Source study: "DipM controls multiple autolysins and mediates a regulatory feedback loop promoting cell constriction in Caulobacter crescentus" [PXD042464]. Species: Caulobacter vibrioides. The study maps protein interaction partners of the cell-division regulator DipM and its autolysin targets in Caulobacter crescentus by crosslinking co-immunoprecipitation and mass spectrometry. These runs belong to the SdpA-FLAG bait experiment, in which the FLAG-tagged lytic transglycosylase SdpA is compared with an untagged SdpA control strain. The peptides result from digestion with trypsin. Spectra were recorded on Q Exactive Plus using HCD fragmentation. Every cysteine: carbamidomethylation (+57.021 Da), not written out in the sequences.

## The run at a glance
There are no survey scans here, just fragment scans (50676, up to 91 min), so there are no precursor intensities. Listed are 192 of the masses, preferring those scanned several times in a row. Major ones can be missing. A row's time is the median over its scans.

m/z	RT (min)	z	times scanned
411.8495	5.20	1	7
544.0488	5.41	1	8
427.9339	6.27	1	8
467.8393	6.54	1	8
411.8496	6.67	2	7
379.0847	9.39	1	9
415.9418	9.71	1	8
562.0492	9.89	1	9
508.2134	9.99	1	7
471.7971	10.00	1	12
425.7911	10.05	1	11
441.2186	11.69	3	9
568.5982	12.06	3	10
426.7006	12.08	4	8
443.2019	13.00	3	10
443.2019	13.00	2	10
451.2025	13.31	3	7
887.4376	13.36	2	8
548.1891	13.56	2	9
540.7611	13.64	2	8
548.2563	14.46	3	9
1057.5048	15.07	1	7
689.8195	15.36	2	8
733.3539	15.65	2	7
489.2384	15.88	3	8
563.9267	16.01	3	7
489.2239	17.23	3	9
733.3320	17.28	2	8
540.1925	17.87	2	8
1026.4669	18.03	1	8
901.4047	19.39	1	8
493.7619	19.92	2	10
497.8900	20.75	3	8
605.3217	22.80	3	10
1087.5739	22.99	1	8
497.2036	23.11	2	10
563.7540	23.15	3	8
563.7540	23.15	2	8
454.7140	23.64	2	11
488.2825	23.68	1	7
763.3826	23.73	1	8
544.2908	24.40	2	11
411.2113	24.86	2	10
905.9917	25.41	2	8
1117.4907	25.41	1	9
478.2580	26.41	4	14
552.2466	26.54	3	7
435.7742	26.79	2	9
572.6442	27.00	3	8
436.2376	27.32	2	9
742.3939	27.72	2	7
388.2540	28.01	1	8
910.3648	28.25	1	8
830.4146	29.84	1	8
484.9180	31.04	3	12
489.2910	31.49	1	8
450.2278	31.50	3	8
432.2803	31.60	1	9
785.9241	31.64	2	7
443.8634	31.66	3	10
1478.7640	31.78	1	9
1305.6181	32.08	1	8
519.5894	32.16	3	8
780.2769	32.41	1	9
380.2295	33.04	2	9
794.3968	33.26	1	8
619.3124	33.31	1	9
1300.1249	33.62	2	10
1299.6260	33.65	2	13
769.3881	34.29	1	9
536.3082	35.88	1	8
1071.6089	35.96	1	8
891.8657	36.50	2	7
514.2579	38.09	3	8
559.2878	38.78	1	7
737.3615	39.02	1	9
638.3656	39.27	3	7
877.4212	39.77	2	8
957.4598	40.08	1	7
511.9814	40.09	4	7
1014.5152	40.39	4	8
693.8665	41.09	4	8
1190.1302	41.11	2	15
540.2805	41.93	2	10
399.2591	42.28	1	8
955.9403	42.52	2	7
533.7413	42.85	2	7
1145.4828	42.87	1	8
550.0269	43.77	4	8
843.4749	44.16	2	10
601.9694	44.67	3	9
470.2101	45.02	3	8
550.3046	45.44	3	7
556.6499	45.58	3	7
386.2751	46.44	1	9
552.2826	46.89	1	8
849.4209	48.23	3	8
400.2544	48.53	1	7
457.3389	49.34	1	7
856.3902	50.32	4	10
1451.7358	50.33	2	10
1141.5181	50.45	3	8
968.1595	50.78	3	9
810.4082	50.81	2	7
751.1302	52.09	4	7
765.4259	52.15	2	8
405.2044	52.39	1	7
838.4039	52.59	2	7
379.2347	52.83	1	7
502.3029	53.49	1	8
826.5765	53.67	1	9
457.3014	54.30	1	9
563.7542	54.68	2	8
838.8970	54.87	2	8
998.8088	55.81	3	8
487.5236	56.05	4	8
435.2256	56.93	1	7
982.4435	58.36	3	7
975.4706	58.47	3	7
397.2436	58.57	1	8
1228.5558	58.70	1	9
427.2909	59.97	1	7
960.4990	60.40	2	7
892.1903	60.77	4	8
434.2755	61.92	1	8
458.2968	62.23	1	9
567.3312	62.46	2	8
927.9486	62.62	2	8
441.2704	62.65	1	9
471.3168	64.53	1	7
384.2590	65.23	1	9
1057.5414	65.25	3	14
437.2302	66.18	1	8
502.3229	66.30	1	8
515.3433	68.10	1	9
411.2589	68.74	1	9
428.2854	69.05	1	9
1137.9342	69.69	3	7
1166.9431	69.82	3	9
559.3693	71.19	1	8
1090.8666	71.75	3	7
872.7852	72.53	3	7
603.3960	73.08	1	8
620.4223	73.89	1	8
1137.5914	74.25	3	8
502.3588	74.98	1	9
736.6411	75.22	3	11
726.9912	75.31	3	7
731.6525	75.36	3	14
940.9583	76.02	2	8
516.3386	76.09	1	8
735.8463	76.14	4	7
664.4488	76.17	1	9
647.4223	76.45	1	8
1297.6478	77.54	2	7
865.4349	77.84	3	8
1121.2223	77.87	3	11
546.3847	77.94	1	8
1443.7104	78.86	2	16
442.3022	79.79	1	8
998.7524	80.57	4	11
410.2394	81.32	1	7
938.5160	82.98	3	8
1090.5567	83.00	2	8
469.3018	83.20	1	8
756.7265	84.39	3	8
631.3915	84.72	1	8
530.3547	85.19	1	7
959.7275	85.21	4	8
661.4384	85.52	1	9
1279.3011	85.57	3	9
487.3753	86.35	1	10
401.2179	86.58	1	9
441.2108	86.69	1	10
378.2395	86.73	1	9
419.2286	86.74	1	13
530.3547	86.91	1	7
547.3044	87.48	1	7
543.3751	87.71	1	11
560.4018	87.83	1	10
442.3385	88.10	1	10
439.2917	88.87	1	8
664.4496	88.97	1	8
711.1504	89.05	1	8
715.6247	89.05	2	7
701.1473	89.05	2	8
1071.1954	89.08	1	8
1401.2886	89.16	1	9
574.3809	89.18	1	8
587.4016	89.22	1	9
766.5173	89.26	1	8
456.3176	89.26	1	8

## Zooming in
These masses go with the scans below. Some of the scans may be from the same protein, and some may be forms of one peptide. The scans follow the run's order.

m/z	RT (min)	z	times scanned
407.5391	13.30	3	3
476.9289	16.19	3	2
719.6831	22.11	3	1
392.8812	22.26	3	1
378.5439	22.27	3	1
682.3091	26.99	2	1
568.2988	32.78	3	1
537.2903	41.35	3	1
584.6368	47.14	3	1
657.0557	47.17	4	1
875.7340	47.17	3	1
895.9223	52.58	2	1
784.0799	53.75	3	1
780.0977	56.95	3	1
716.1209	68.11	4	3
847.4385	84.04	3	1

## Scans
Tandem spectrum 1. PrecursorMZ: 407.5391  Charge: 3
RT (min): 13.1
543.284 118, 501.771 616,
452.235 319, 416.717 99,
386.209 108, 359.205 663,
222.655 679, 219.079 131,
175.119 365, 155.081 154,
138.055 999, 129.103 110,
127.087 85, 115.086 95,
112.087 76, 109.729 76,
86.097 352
Annotation: 175.119 -> y1 +R; 222.655 -> y3^2 +LR; 359.205 -> y6^2 +SAD; 416.717 -> y7^2 +D; 452.235 -> y8^2 +A; 501.771 -> y9^2 +V; 219.079 -> b2 +AM[Oxidation]; 155.081 -> b2-CH4SO; 386.209 -> prec-CH4SO^3; 86.097 -> imm L/I; 112.087 -> imm R-NH3
Top hit: AM[Oxidation]VADSADLRR
Conf.: 99%
Protein: ATP synthase subunit delta (atpH, B8H5I3)

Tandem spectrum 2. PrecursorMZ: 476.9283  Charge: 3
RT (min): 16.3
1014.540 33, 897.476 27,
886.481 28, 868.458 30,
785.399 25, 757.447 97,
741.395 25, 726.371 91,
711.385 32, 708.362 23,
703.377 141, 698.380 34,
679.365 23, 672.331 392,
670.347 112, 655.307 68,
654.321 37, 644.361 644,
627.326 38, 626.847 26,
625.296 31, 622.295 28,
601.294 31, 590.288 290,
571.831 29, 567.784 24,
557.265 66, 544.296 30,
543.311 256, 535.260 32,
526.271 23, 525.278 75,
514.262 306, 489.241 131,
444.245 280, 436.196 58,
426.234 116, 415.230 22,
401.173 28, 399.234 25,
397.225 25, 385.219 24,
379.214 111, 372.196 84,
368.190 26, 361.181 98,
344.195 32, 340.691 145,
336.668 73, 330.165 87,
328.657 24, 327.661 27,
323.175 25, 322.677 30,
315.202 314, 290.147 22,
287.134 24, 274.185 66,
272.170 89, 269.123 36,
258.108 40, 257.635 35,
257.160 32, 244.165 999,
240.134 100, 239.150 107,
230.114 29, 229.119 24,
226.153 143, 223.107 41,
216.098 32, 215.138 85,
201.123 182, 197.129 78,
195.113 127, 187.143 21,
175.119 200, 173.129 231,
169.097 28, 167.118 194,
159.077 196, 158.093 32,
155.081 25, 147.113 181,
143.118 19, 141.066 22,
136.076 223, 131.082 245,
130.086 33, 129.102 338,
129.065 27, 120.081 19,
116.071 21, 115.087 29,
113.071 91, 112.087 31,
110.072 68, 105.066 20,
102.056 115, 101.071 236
Annotation: 147.113 -> y1 +K; 244.165 -> y2 +P; 315.202 -> y3 +A; 444.245 -> y4 +E; 543.311 -> y5 +V; 644.361 -> y6 +T; 757.447 -> y7 +I; 886.481 -> y8 +E; 1014.540 -> y9 +Q; 571.831 -> y10^2 +K; 679.365 -> y12^2 +SQ; 159.077 -> b2 +AS; 287.134 -> b3 +Q; 415.230 -> b4 +K; 672.331 -> b6 +QE; 336.668 -> b6^2; 129.102 -> y1-H2O; 130.086 -> y1-NH3; 226.153 -> y2-H2O; 426.234 -> y4-H2O; 627.326 -> y6-NH3; 626.847 -> y11-H2O^2; 141.066 -> b2-H2O; 269.123 -> b3-H2O; 397.225 -> b4-H2O; 525.278 -> b5-H2O; 526.271 -> b5-NH3; 654.321 -> b6-H2O; 655.307 -> b6-NH3; 327.661 -> b6-H2O^2; 868.458 -> b8-H2O; 131.082 -> a2; 169.097 -> int(AP); 173.129 -> int(TV-CO); 187.143 -> int(IT-CO); 197.129 -> int(IT-H2O); 201.123 -> int(TV); 215.138 -> int(IT); 216.098 -> int(SQ); 229.119 -> int(VE); 230.114 -> int(QE-CO); 257.160 -> int(QK); 258.108 -> int(QE); 330.165 -> int(TVE); 344.195 -> int(SQK); 385.219 -> int(QKQ); 514.262 -> int(QKQE); 101.071 -> imm Q; 102.056 -> imm E
Top hit: ASQKQEITVEAPK
Conf.: 99%
Protein: Sec-independent protein translocase protein TatB (tatB, B8GX56)

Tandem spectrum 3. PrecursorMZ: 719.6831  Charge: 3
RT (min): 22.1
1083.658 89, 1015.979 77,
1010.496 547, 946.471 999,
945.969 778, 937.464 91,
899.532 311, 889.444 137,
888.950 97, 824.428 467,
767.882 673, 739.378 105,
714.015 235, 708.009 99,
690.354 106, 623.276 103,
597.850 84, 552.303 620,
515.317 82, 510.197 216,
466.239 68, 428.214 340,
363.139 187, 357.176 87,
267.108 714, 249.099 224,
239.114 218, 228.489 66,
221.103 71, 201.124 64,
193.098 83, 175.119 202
Annotation: 175.119 -> y1 +R; 690.354 -> y6; 552.303 -> y10^2; 739.378 -> y14^2; 767.882 -> y15^2 +G; 824.428 -> y16^2 +I; 888.950 -> y17^2 +E; 945.969 -> y18^2 +N; 1010.496 -> y19^2 +E; 267.108 -> b2 +HE; 510.197 -> b4 +NE; 623.276 -> b5 +I; 937.464 -> y18-NH3^2; 249.099 -> b2-H2O; 363.139 -> b3-H2O; 239.114 -> a2; 714.015 -> prec-NH3^3; 889.444 -> y17^2 isotope; 946.471 -> y18^2 isotope
Top hit: HENEIGGTTDVASRPEFAAR
Conf.: 90%
Protein: glycerophosphodiester phosphodiesterase (CCNA_03381, A0A0H3CC62)
Apparently also in the isolation window: DLQAIAGQKPVATK (2+), giving 357.176 -> b3; 428.214 -> b4; 515.317 -> y5; 899.532 -> y9; 1083.658 -> y11

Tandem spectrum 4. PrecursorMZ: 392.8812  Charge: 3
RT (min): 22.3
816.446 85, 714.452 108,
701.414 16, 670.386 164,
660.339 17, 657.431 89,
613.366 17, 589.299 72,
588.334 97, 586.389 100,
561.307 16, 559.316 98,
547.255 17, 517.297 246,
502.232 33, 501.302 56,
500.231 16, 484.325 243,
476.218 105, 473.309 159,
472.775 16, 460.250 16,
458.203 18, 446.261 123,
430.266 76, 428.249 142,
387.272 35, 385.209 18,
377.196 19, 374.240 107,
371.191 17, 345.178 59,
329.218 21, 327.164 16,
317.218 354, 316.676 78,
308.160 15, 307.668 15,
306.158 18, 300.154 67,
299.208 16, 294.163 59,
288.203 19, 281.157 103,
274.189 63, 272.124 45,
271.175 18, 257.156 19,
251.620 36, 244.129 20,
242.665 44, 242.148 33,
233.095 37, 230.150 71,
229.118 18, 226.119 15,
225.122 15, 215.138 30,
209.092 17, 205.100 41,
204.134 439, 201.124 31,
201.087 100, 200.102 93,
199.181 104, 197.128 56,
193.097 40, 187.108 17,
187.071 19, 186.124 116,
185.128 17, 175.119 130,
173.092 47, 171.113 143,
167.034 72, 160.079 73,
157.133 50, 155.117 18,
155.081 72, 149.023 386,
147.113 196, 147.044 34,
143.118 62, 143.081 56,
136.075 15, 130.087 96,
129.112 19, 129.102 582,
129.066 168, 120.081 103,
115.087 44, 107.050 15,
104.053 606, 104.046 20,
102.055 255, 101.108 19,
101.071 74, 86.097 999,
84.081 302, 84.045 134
Annotation: 147.113 -> y1 +K; 204.134 -> y2 +G; 317.218 -> y3 +L; 446.261 -> y4 +E; 517.297 -> y5 +A; 588.334 -> y6 +A; 701.414 -> y7 +I; 816.446 -> y8 +D; 472.775 -> y9^2 +K; 233.095 -> b2 +MT; 476.218 -> b4 +KD; 589.299 -> b5 +I; 660.339 -> b6 +A; 129.102 -> y1-H2O; 130.087 -> y1-NH3; 186.124 -> y2-H2O; 187.108 -> y2-NH3; 299.208 -> y3-H2O; 428.249 -> y4-H2O; 458.203 -> b4-H2O; 205.100 -> a2; 561.307 -> a5; 272.124 -> int(AAE); 300.154 -> int(DIA); 327.164 -> int(TKD-H2O); 345.178 -> int(TKD); 371.191 -> int(DIAA); 385.209 -> int(IAAE); 84.045 -> imm E-H2O; 84.081 -> imm K-NH3; 86.097 -> imm L/I; 101.108 -> imm K; 102.055 -> imm E; 104.053 -> imm M
Top hit: MTKDIAAELGK
Conf.: 99%
Protein: DUF3606 domain-containing protein (CCNA_00428, A0A0H3C5V9)
Apparently also in the isolation window: AGALVGGIK (2+), giving 129.066 -> b2; 200.102 -> b3; 374.240 -> y4; 473.309 -> y5; 586.389 -> y6; 657.431 -> y7; 714.452 -> y8

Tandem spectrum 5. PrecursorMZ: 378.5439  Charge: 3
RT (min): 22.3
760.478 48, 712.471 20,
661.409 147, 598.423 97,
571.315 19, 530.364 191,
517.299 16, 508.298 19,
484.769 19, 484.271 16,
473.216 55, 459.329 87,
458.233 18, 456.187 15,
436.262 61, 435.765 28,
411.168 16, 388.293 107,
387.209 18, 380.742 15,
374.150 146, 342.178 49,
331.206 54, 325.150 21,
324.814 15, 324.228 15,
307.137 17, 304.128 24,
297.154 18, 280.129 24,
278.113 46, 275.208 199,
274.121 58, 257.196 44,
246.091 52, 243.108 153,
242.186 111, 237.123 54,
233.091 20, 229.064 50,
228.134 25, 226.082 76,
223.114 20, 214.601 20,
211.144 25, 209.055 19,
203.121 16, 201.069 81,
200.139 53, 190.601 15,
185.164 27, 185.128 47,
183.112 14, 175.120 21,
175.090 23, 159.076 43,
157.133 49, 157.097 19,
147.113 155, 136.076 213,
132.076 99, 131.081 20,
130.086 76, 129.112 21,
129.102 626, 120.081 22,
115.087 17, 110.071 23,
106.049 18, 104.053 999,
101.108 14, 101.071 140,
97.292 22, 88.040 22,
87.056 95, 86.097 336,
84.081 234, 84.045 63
Annotation: 147.113 -> y1 +K; 275.208 -> y2 +K; 388.293 -> y3 +L; 459.329 -> y4 +A; 530.364 -> y5 +A; 661.409 -> y6 +M; 331.206 -> y6^2; 760.478 -> y7 +V; 380.742 -> y7^2; 246.091 -> b2 +MN; 374.150 -> b3 +Q; 473.216 -> b4 +V; 129.102 -> y1-H2O; 130.086 -> y1-NH3; 257.196 -> y2-H2O; 436.262 -> y8-NH3^2; 229.064 -> b2-NH3; 456.187 -> b4-NH3; 157.133 -> int(AL-CO); 185.128 -> int(AL); 200.139 -> int(QV-CO); 228.134 -> int(QV); 242.186 -> int(LK); 243.108 -> int(NQ); 274.121 -> int(MAA); 342.178 -> int(NQV); 387.209 -> int(MAAL); 84.045 -> imm Q-NH3; 84.081 -> imm K-NH3; 86.097 -> imm L/I; 87.056 -> imm N; 101.071 -> imm Q; 101.108 -> imm K; 104.053 -> imm M
Top hit: MNQVMAALKK
Conf.: 99%
Protein: SIMPL family protein (CCNA_02378, A0A0H3CAI1)

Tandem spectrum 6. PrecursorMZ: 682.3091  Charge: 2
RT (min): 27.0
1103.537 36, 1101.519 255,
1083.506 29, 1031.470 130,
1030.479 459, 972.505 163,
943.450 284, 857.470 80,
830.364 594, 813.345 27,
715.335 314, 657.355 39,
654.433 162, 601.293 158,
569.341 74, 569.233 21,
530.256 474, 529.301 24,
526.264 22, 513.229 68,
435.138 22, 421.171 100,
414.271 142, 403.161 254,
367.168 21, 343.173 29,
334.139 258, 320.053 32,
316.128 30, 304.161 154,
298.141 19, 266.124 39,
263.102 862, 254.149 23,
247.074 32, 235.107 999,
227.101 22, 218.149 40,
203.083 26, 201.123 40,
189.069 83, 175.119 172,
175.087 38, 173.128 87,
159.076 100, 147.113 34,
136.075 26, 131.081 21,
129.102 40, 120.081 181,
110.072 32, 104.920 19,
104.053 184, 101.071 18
Annotation: none
Top hit: none found

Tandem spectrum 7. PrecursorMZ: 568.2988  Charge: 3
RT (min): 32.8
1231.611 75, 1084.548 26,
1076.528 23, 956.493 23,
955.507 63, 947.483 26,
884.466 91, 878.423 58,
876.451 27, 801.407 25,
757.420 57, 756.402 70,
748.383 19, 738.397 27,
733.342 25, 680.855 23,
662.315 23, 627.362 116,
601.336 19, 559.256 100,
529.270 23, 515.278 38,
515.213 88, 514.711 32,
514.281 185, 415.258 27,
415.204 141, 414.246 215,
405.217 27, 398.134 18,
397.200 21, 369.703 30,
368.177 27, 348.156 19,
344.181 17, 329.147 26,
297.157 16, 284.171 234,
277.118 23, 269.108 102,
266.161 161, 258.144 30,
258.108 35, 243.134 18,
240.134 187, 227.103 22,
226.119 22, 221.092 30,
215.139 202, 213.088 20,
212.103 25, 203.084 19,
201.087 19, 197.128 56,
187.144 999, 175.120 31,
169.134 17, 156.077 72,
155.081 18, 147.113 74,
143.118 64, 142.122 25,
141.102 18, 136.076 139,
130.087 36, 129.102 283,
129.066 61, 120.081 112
Annotation: 147.113 -> y1 +K; 284.171 -> y2 +H; 514.281 -> y4 +VM; 627.362 -> y5 +I; 756.402 -> y6 +E; 884.466 -> y8 +GA; 955.507 -> y9 +A; 1084.548 -> y10 +E; 1231.611 -> y11 +F; 215.139 -> b2 +TI; 344.181 -> b3 +E; 748.383 -> b6 +KFE; 876.451 -> b8 +AG; 947.483 -> b9 +A; 1076.528 -> b10 +E; 129.102 -> y1-H2O; 130.087 -> y1-NH3; 266.161 -> y2-H2O; 397.200 -> y3-H2O; 738.397 -> y6-H2O; 369.703 -> y6-H2O^2; 405.217 -> y7-H2O^2; 197.128 -> b2-H2O; 601.336 -> b5-H2O; 187.144 -> a2; 129.066 -> int(AG); 201.087 -> int(EA); 240.134 -> int(EK-H2O); 243.134 -> int(IE); 258.108 -> int(EAG); 258.144 -> int(EK); 269.108 -> int(MH); 277.118 -> int(FE); 329.147 -> int(EAGA); 348.156 -> int(FEA); 368.177 -> int(VMH); 120.081 -> imm F
Top hit: TIEKFEAGAEIVMHK
Conf.: 99%
Protein: DUF4136 domain-containing protein (CCNA_00124, A0A0H3C597)

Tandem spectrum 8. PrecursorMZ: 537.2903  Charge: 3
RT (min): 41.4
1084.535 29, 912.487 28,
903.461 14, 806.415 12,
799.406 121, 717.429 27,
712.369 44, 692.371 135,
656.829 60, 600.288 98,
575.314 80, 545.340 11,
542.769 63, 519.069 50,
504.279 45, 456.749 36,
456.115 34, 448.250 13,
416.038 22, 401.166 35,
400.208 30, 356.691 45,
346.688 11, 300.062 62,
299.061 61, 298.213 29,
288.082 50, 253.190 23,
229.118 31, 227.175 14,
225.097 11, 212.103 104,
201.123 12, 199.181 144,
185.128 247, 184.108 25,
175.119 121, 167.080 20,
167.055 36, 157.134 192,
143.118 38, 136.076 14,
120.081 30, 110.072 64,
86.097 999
Annotation: 175.119 -> y1 +R; 504.279 -> y4 +TLD; 575.314 -> y5 +A; 712.369 -> y6 +H; 356.691 -> y6^2; 799.406 -> y7 +S; 400.208 -> y7^2; 912.487 -> y8 +I; 456.749 -> y8^2; 1084.535 -> y10 +GD; 542.769 -> y10^2; 600.288 -> y11^2 +D; 656.829 -> y12^2 +I; 185.128 -> b2 +IA; 298.213 -> b3 +L; 157.134 -> a2; 199.181 -> int(LI-CO); 201.123 -> int(IS); 225.097 -> int(SH); 227.175 -> int(LI); 229.118 -> int(ID); 288.082 -> int(DGD); 401.166 -> int(IDGD); 86.097 -> imm L/I; 110.072 -> imm H
Top hit: IALIDGDISHATLDR
Conf.: 99%
Protein: Flagellar assembly protein FliX (fliX, O32348)

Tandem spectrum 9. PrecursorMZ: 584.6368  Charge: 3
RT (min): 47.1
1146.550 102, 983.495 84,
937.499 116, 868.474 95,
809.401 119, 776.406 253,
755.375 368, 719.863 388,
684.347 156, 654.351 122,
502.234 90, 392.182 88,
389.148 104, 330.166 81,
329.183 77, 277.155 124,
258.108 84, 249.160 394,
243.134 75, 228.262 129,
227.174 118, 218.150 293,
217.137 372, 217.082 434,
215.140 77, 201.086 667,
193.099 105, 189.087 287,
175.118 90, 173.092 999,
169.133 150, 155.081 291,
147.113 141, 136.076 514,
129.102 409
Annotation: 147.113 -> y1 +K; 218.150 -> y2 +A; 809.401 -> y7; 937.499 -> y8 +K; 654.351 -> y11^2 +EQI; 719.863 -> y12^2 +M; 776.406 -> y13^2 +I; 201.086 -> b2 +AE; 129.102 -> y1-H2O; 329.183 -> y3-H2O; 330.166 -> y3-NH3; 173.092 -> a2; 215.140 -> int(EI-CO); 243.134 -> int(EI); 258.108 -> int(EQ); 389.148 -> int(MEQ); 392.182 -> int(EVY); 502.234 -> int(IMEQ); 136.076 -> imm Y
Top hit: AEIMEQIKEVYAEAK
Conf.: 99%
Protein: UPF0335 protein CCNA_03428 (CCNA_03428, B8H4R9)

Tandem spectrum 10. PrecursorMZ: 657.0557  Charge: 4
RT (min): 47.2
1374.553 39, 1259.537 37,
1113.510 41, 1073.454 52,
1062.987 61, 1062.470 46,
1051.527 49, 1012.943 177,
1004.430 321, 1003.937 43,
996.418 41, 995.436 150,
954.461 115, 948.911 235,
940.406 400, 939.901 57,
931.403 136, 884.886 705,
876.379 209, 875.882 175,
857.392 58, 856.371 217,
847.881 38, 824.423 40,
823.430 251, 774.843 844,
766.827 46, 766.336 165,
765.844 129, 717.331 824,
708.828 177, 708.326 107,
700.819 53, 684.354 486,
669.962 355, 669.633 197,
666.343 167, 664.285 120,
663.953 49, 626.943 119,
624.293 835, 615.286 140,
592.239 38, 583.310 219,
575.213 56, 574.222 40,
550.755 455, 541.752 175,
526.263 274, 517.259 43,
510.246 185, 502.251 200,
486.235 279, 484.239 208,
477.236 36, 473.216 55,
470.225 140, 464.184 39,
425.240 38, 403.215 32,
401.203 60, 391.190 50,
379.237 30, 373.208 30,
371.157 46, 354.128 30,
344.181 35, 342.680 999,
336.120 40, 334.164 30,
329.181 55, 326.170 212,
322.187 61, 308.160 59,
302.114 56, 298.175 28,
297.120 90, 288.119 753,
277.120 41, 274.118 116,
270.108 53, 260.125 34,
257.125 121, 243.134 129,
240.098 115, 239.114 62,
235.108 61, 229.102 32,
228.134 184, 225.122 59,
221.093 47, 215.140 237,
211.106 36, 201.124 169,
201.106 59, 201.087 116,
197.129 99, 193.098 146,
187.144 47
Annotation: 391.190 -> y3 +TDR; 684.354 -> y5 +HR; 342.680 -> y5^2; 486.235 -> y8^2 +TAD; 550.755 -> y9^2 +E; 624.293 -> y10^2 +F; 717.331 -> y11^2 +W; 774.843 -> y12^2 +D; 856.371 -> y13^2 +Y; 884.886 -> y14^2 +G; 948.911 -> y15^2 +Q; 1012.943 -> y16^2 +Q; 1062.470 -> y17^2 +V; 288.119 -> b3 +SAE; 401.203 -> b4 +L; 502.251 -> b5 +T; 666.343 -> y5-H2O; 334.164 -> y5-NH3^2; 541.752 -> y9-H2O^2; 615.286 -> y10-H2O^2; 708.326 -> y11-H2O^2; 765.844 -> y12-H2O^2; 766.336 -> y12-NH3^2; 875.882 -> y14-H2O^2; 876.379 -> y14-NH3^2; 939.901 -> y15-H2O^2; 940.406 -> y15-NH3^2; 1003.937 -> y16-H2O^2; 1004.430 -> y16-NH3^2; 270.108 -> b3-H2O; 484.239 -> b5-H2O; 583.310 -> b6-H2O; 260.125 -> a3; 373.208 -> a4; 187.144 -> int(LT-CO); 193.098 -> int(GY-CO); 197.129 -> int(LT-H2O); 201.087 -> int(AE); 201.124 -> int(TV); 215.140 -> int(LT); 221.093 -> int(GY); 225.122 -> int(EL-H2O); 228.134 -> int(VQ); 243.134 -> int(EL); 257.125 -> int(QQ); 274.118 -> int(DW-CO); 277.120 -> int(FE); 302.114 -> int(DW); 326.170 -> int(ELT-H2O); 329.181 -> int(TVQ); 336.120 -> int(GYD); 344.181 -> int(ELT); 708.828 -> y11-H2O^2 isotope
Top hit: SAELTVQQGYDWFETADHRTDR
Conf.: 99%
Protein: DUF4136 domain-containing protein (CCNA_00124, A0A0H3C597)

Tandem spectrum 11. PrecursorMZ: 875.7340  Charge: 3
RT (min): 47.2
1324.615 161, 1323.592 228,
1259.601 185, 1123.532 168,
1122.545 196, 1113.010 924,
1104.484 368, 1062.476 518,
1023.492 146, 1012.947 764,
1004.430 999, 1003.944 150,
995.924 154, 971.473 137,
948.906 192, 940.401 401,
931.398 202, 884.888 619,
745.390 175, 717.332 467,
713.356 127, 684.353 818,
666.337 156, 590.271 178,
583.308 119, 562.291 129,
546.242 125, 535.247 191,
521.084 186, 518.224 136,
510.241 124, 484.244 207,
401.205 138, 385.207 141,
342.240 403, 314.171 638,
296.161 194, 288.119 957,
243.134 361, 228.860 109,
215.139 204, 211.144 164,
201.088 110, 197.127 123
Same neutral mass as scan 10, at another charge and at about the same time. Recurring here: that scan's b3, b4, y5, y11^2, y14^2, y15^2, y16^2 and y17^2.
Annotation: 684.353 -> y5; 971.473 -> y8 +TAD; 717.332 -> y11^2 +WFE; 884.888 -> y14^2 +GYD; 948.906 -> y15^2 +Q; 1012.947 -> y16^2 +Q; 1062.476 -> y17^2 +V; 1113.010 -> y18^2 +T; 288.119 -> b3 +SAE; 401.205 -> b4 +L; 666.337 -> y5-H2O; 940.401 -> y15-NH3^2; 1003.944 -> y16-H2O^2; 1004.430 -> y16-NH3^2; 1104.484 -> y18-NH3^2; 484.244 -> b5-H2O; 583.308 -> b6-H2O; 197.127 -> int(LT-H2O); 201.088 -> int(AE); 215.139 -> int(LT); 243.134 -> int(EL); 296.161 -> int(AEL-H2O); 314.171 -> int(AEL); 510.241 -> int(DHRT)
Top hit: SAELTVQQGYDWFETADHRTDR
Conf.: 90%
Protein: DUF4136 domain-containing protein (CCNA_00124, A0A0H3C597)

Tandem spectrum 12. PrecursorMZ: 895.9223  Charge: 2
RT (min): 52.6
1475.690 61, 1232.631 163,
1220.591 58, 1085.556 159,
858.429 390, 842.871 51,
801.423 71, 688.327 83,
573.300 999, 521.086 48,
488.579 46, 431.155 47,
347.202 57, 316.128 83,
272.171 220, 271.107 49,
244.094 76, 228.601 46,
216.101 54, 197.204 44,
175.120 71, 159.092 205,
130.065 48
Annotation: 175.120 -> y1 +R; 347.202 -> y3 +TA; 573.300 -> y5 +PE; 688.327 -> y6 +D; 801.423 -> y7 +L; 858.429 -> y8 +G; 1085.556 -> y10 +NL; 1232.631 -> y11 +F; 1475.690 -> y13 +DQ; 316.128 -> b2 +WE; 431.155 -> b3 +D; 244.094 -> int(DQ); 159.092 -> imm W
Top hit: WEDQFNLGLDPETAR
Conf.: 99%
Protein: Phosphomethylpyrimidine synthase (thiC, B8GX84)

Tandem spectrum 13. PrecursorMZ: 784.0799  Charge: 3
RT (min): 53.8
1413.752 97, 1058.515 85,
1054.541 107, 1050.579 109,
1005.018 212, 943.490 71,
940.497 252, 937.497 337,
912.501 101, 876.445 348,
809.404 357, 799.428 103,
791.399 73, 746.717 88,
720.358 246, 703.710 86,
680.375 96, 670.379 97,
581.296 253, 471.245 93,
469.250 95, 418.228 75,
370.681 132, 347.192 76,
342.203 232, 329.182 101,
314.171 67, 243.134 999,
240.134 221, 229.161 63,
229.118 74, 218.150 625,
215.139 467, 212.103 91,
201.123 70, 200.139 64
Compared with scan 9, the neutral mass is about 598.33 Da heavier. The peaks in common include that scan's y2, y7 and y8. Shifted by that mass: scan 9's b2 to 799.428 (b7 here).
Annotation: 218.150 -> y2 +AK; 347.192 -> y3 +E; 418.228 -> y4 +A; 581.296 -> y5 +Y; 809.404 -> y7 +EV; 937.497 -> y8 +K; 469.250 -> y8^2; 1050.579 -> y9 +I; 876.445 -> y15^2; 940.497 -> y16^2 +K; 1005.018 -> y17^2 +E; 1054.541 -> y18^2 +V; 243.134 -> b2 +LE; 342.203 -> b3 +V; 471.245 -> b4 +E; 670.379 -> b6 +KA; 799.428 -> b7 +E; 912.501 -> b8 +I; 1413.752 -> b12; 200.139 -> y2-H2O; 201.123 -> y2-NH3; 329.182 -> y3-H2O; 791.399 -> y7-H2O; 1058.515 -> b18-NH3^2; 215.139 -> a2; 229.118 -> int(EV); 314.171 -> int(AEI)
Top hit: LEVEKAEIMEQIKEVYAEAK
Conf.: 99%
Protein: UPF0335 protein CCNA_03428 (CCNA_03428, B8H4R9)

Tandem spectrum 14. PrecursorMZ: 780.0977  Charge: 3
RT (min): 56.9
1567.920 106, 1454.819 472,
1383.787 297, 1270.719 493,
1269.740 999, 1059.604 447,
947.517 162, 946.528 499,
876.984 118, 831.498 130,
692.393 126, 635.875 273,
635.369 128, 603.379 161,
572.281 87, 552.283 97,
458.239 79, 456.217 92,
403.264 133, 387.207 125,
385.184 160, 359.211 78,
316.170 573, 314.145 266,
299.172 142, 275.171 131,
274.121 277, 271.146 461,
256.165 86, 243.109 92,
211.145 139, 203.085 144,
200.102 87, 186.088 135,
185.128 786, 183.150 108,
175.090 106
Annotation: 275.171 -> y3 +GAK; 403.264 -> y4 +K; 603.379 -> y6 +SL; 831.498 -> y8 +EV; 946.528 -> y9 +D; 1059.604 -> y10 +L; 1269.740 -> y12 +PL; 635.369 -> y12^2; 1383.787 -> y13 +N; 692.393 -> y13^2; 1454.819 -> y14 +A; 1567.920 -> y15 +I; 876.984 -> y17^2 +NA; 185.128 -> b2 +AL; 316.170 -> b3 +M; 387.207 -> b4 +A; 458.239 -> b5 +A; 359.211 -> a4; 175.090 -> int(MA-CO); 183.150 -> int(PL-CO); 186.088 -> int(NA); 200.102 -> int(AQ); 203.085 -> int(MA); 211.145 -> int(PL); 243.109 -> int(QN); 256.165 -> int(AIA); 274.121 -> int(MAA); 299.172 -> int(NAI); 314.145 -> int(AQN); 385.184 -> int(AAQN)
Top hit: ALMAAQNAIANPLLDEVSLKGAK
Conf.: 99%
Protein: Cell division protein FtsZ (ftsZ, B8H080)

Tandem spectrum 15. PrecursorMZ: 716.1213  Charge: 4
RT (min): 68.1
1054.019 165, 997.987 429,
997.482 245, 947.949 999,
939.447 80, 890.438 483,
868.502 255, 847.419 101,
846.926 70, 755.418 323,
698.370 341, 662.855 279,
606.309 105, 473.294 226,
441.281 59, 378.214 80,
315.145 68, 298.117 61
Annotation: none
Top hit: unidentified

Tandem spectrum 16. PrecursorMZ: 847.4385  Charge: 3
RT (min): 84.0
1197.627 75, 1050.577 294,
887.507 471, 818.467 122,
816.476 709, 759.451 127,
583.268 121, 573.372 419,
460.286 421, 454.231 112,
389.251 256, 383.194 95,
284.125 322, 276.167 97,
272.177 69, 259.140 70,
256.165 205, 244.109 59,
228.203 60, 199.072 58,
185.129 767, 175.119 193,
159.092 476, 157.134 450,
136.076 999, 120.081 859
Annotation: none
Top hit: no confident match

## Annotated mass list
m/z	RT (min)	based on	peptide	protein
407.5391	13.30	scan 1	AM[Oxidation]VADSADLRR	atpH
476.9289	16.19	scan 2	ASQKQEITVEAPK	tatB
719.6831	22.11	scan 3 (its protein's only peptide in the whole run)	HENEIGGTTDVASRPEFAAR	glycerophosphodiester phosphodiesterase (A0A0H3CC62) (rests on one peptide)
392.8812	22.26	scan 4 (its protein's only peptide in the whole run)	MTKDIAAELGK	DUF3606 domain-containing protein (A0A0H3C5V9) (rests on one peptide)
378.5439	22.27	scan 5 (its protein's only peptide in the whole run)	MNQVMAALKK	SIMPL family protein (A0A0H3CAI1) (rests on one peptide)
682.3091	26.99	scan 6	unassigned	-
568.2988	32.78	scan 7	TIEKFEAGAEIVMHK	DUF4136 domain-containing protein (A0A0H3C597)
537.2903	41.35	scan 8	IALIDGDISHATLDR	fliX
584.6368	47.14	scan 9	AEIMEQIKEVYAEAK	CCNA_03428
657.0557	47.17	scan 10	SAELTVQQGYDWFETADHRTDR	DUF4136 domain-containing protein (A0A0H3C597)
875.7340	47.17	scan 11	SAELTVQQGYDWFETADHRTDR	DUF4136 domain-containing protein (A0A0H3C597)
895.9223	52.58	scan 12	WEDQFNLGLDPETAR	thiC
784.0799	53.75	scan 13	LEVEKAEIMEQIKEVYAEAK	CCNA_03428
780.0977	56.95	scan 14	ALMAAQNAIANPLLDEVSLKGAK	ftsZ
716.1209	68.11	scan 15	unassigned	-
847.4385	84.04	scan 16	unassigned	-

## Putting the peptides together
- Scans 7, 10 and 11: 2 peptides of DUF4136 domain-containing protein (CCNA_00124, A0A0H3C597). These scans cover residues 73-94 and 151-165 of its 195 residues.
- Scans 9 and 13: 2 peptides of UPF0335 protein CCNA_03428 (CCNA_03428, B8H4R9). These scans cover residues 30-49 of its 89 residues.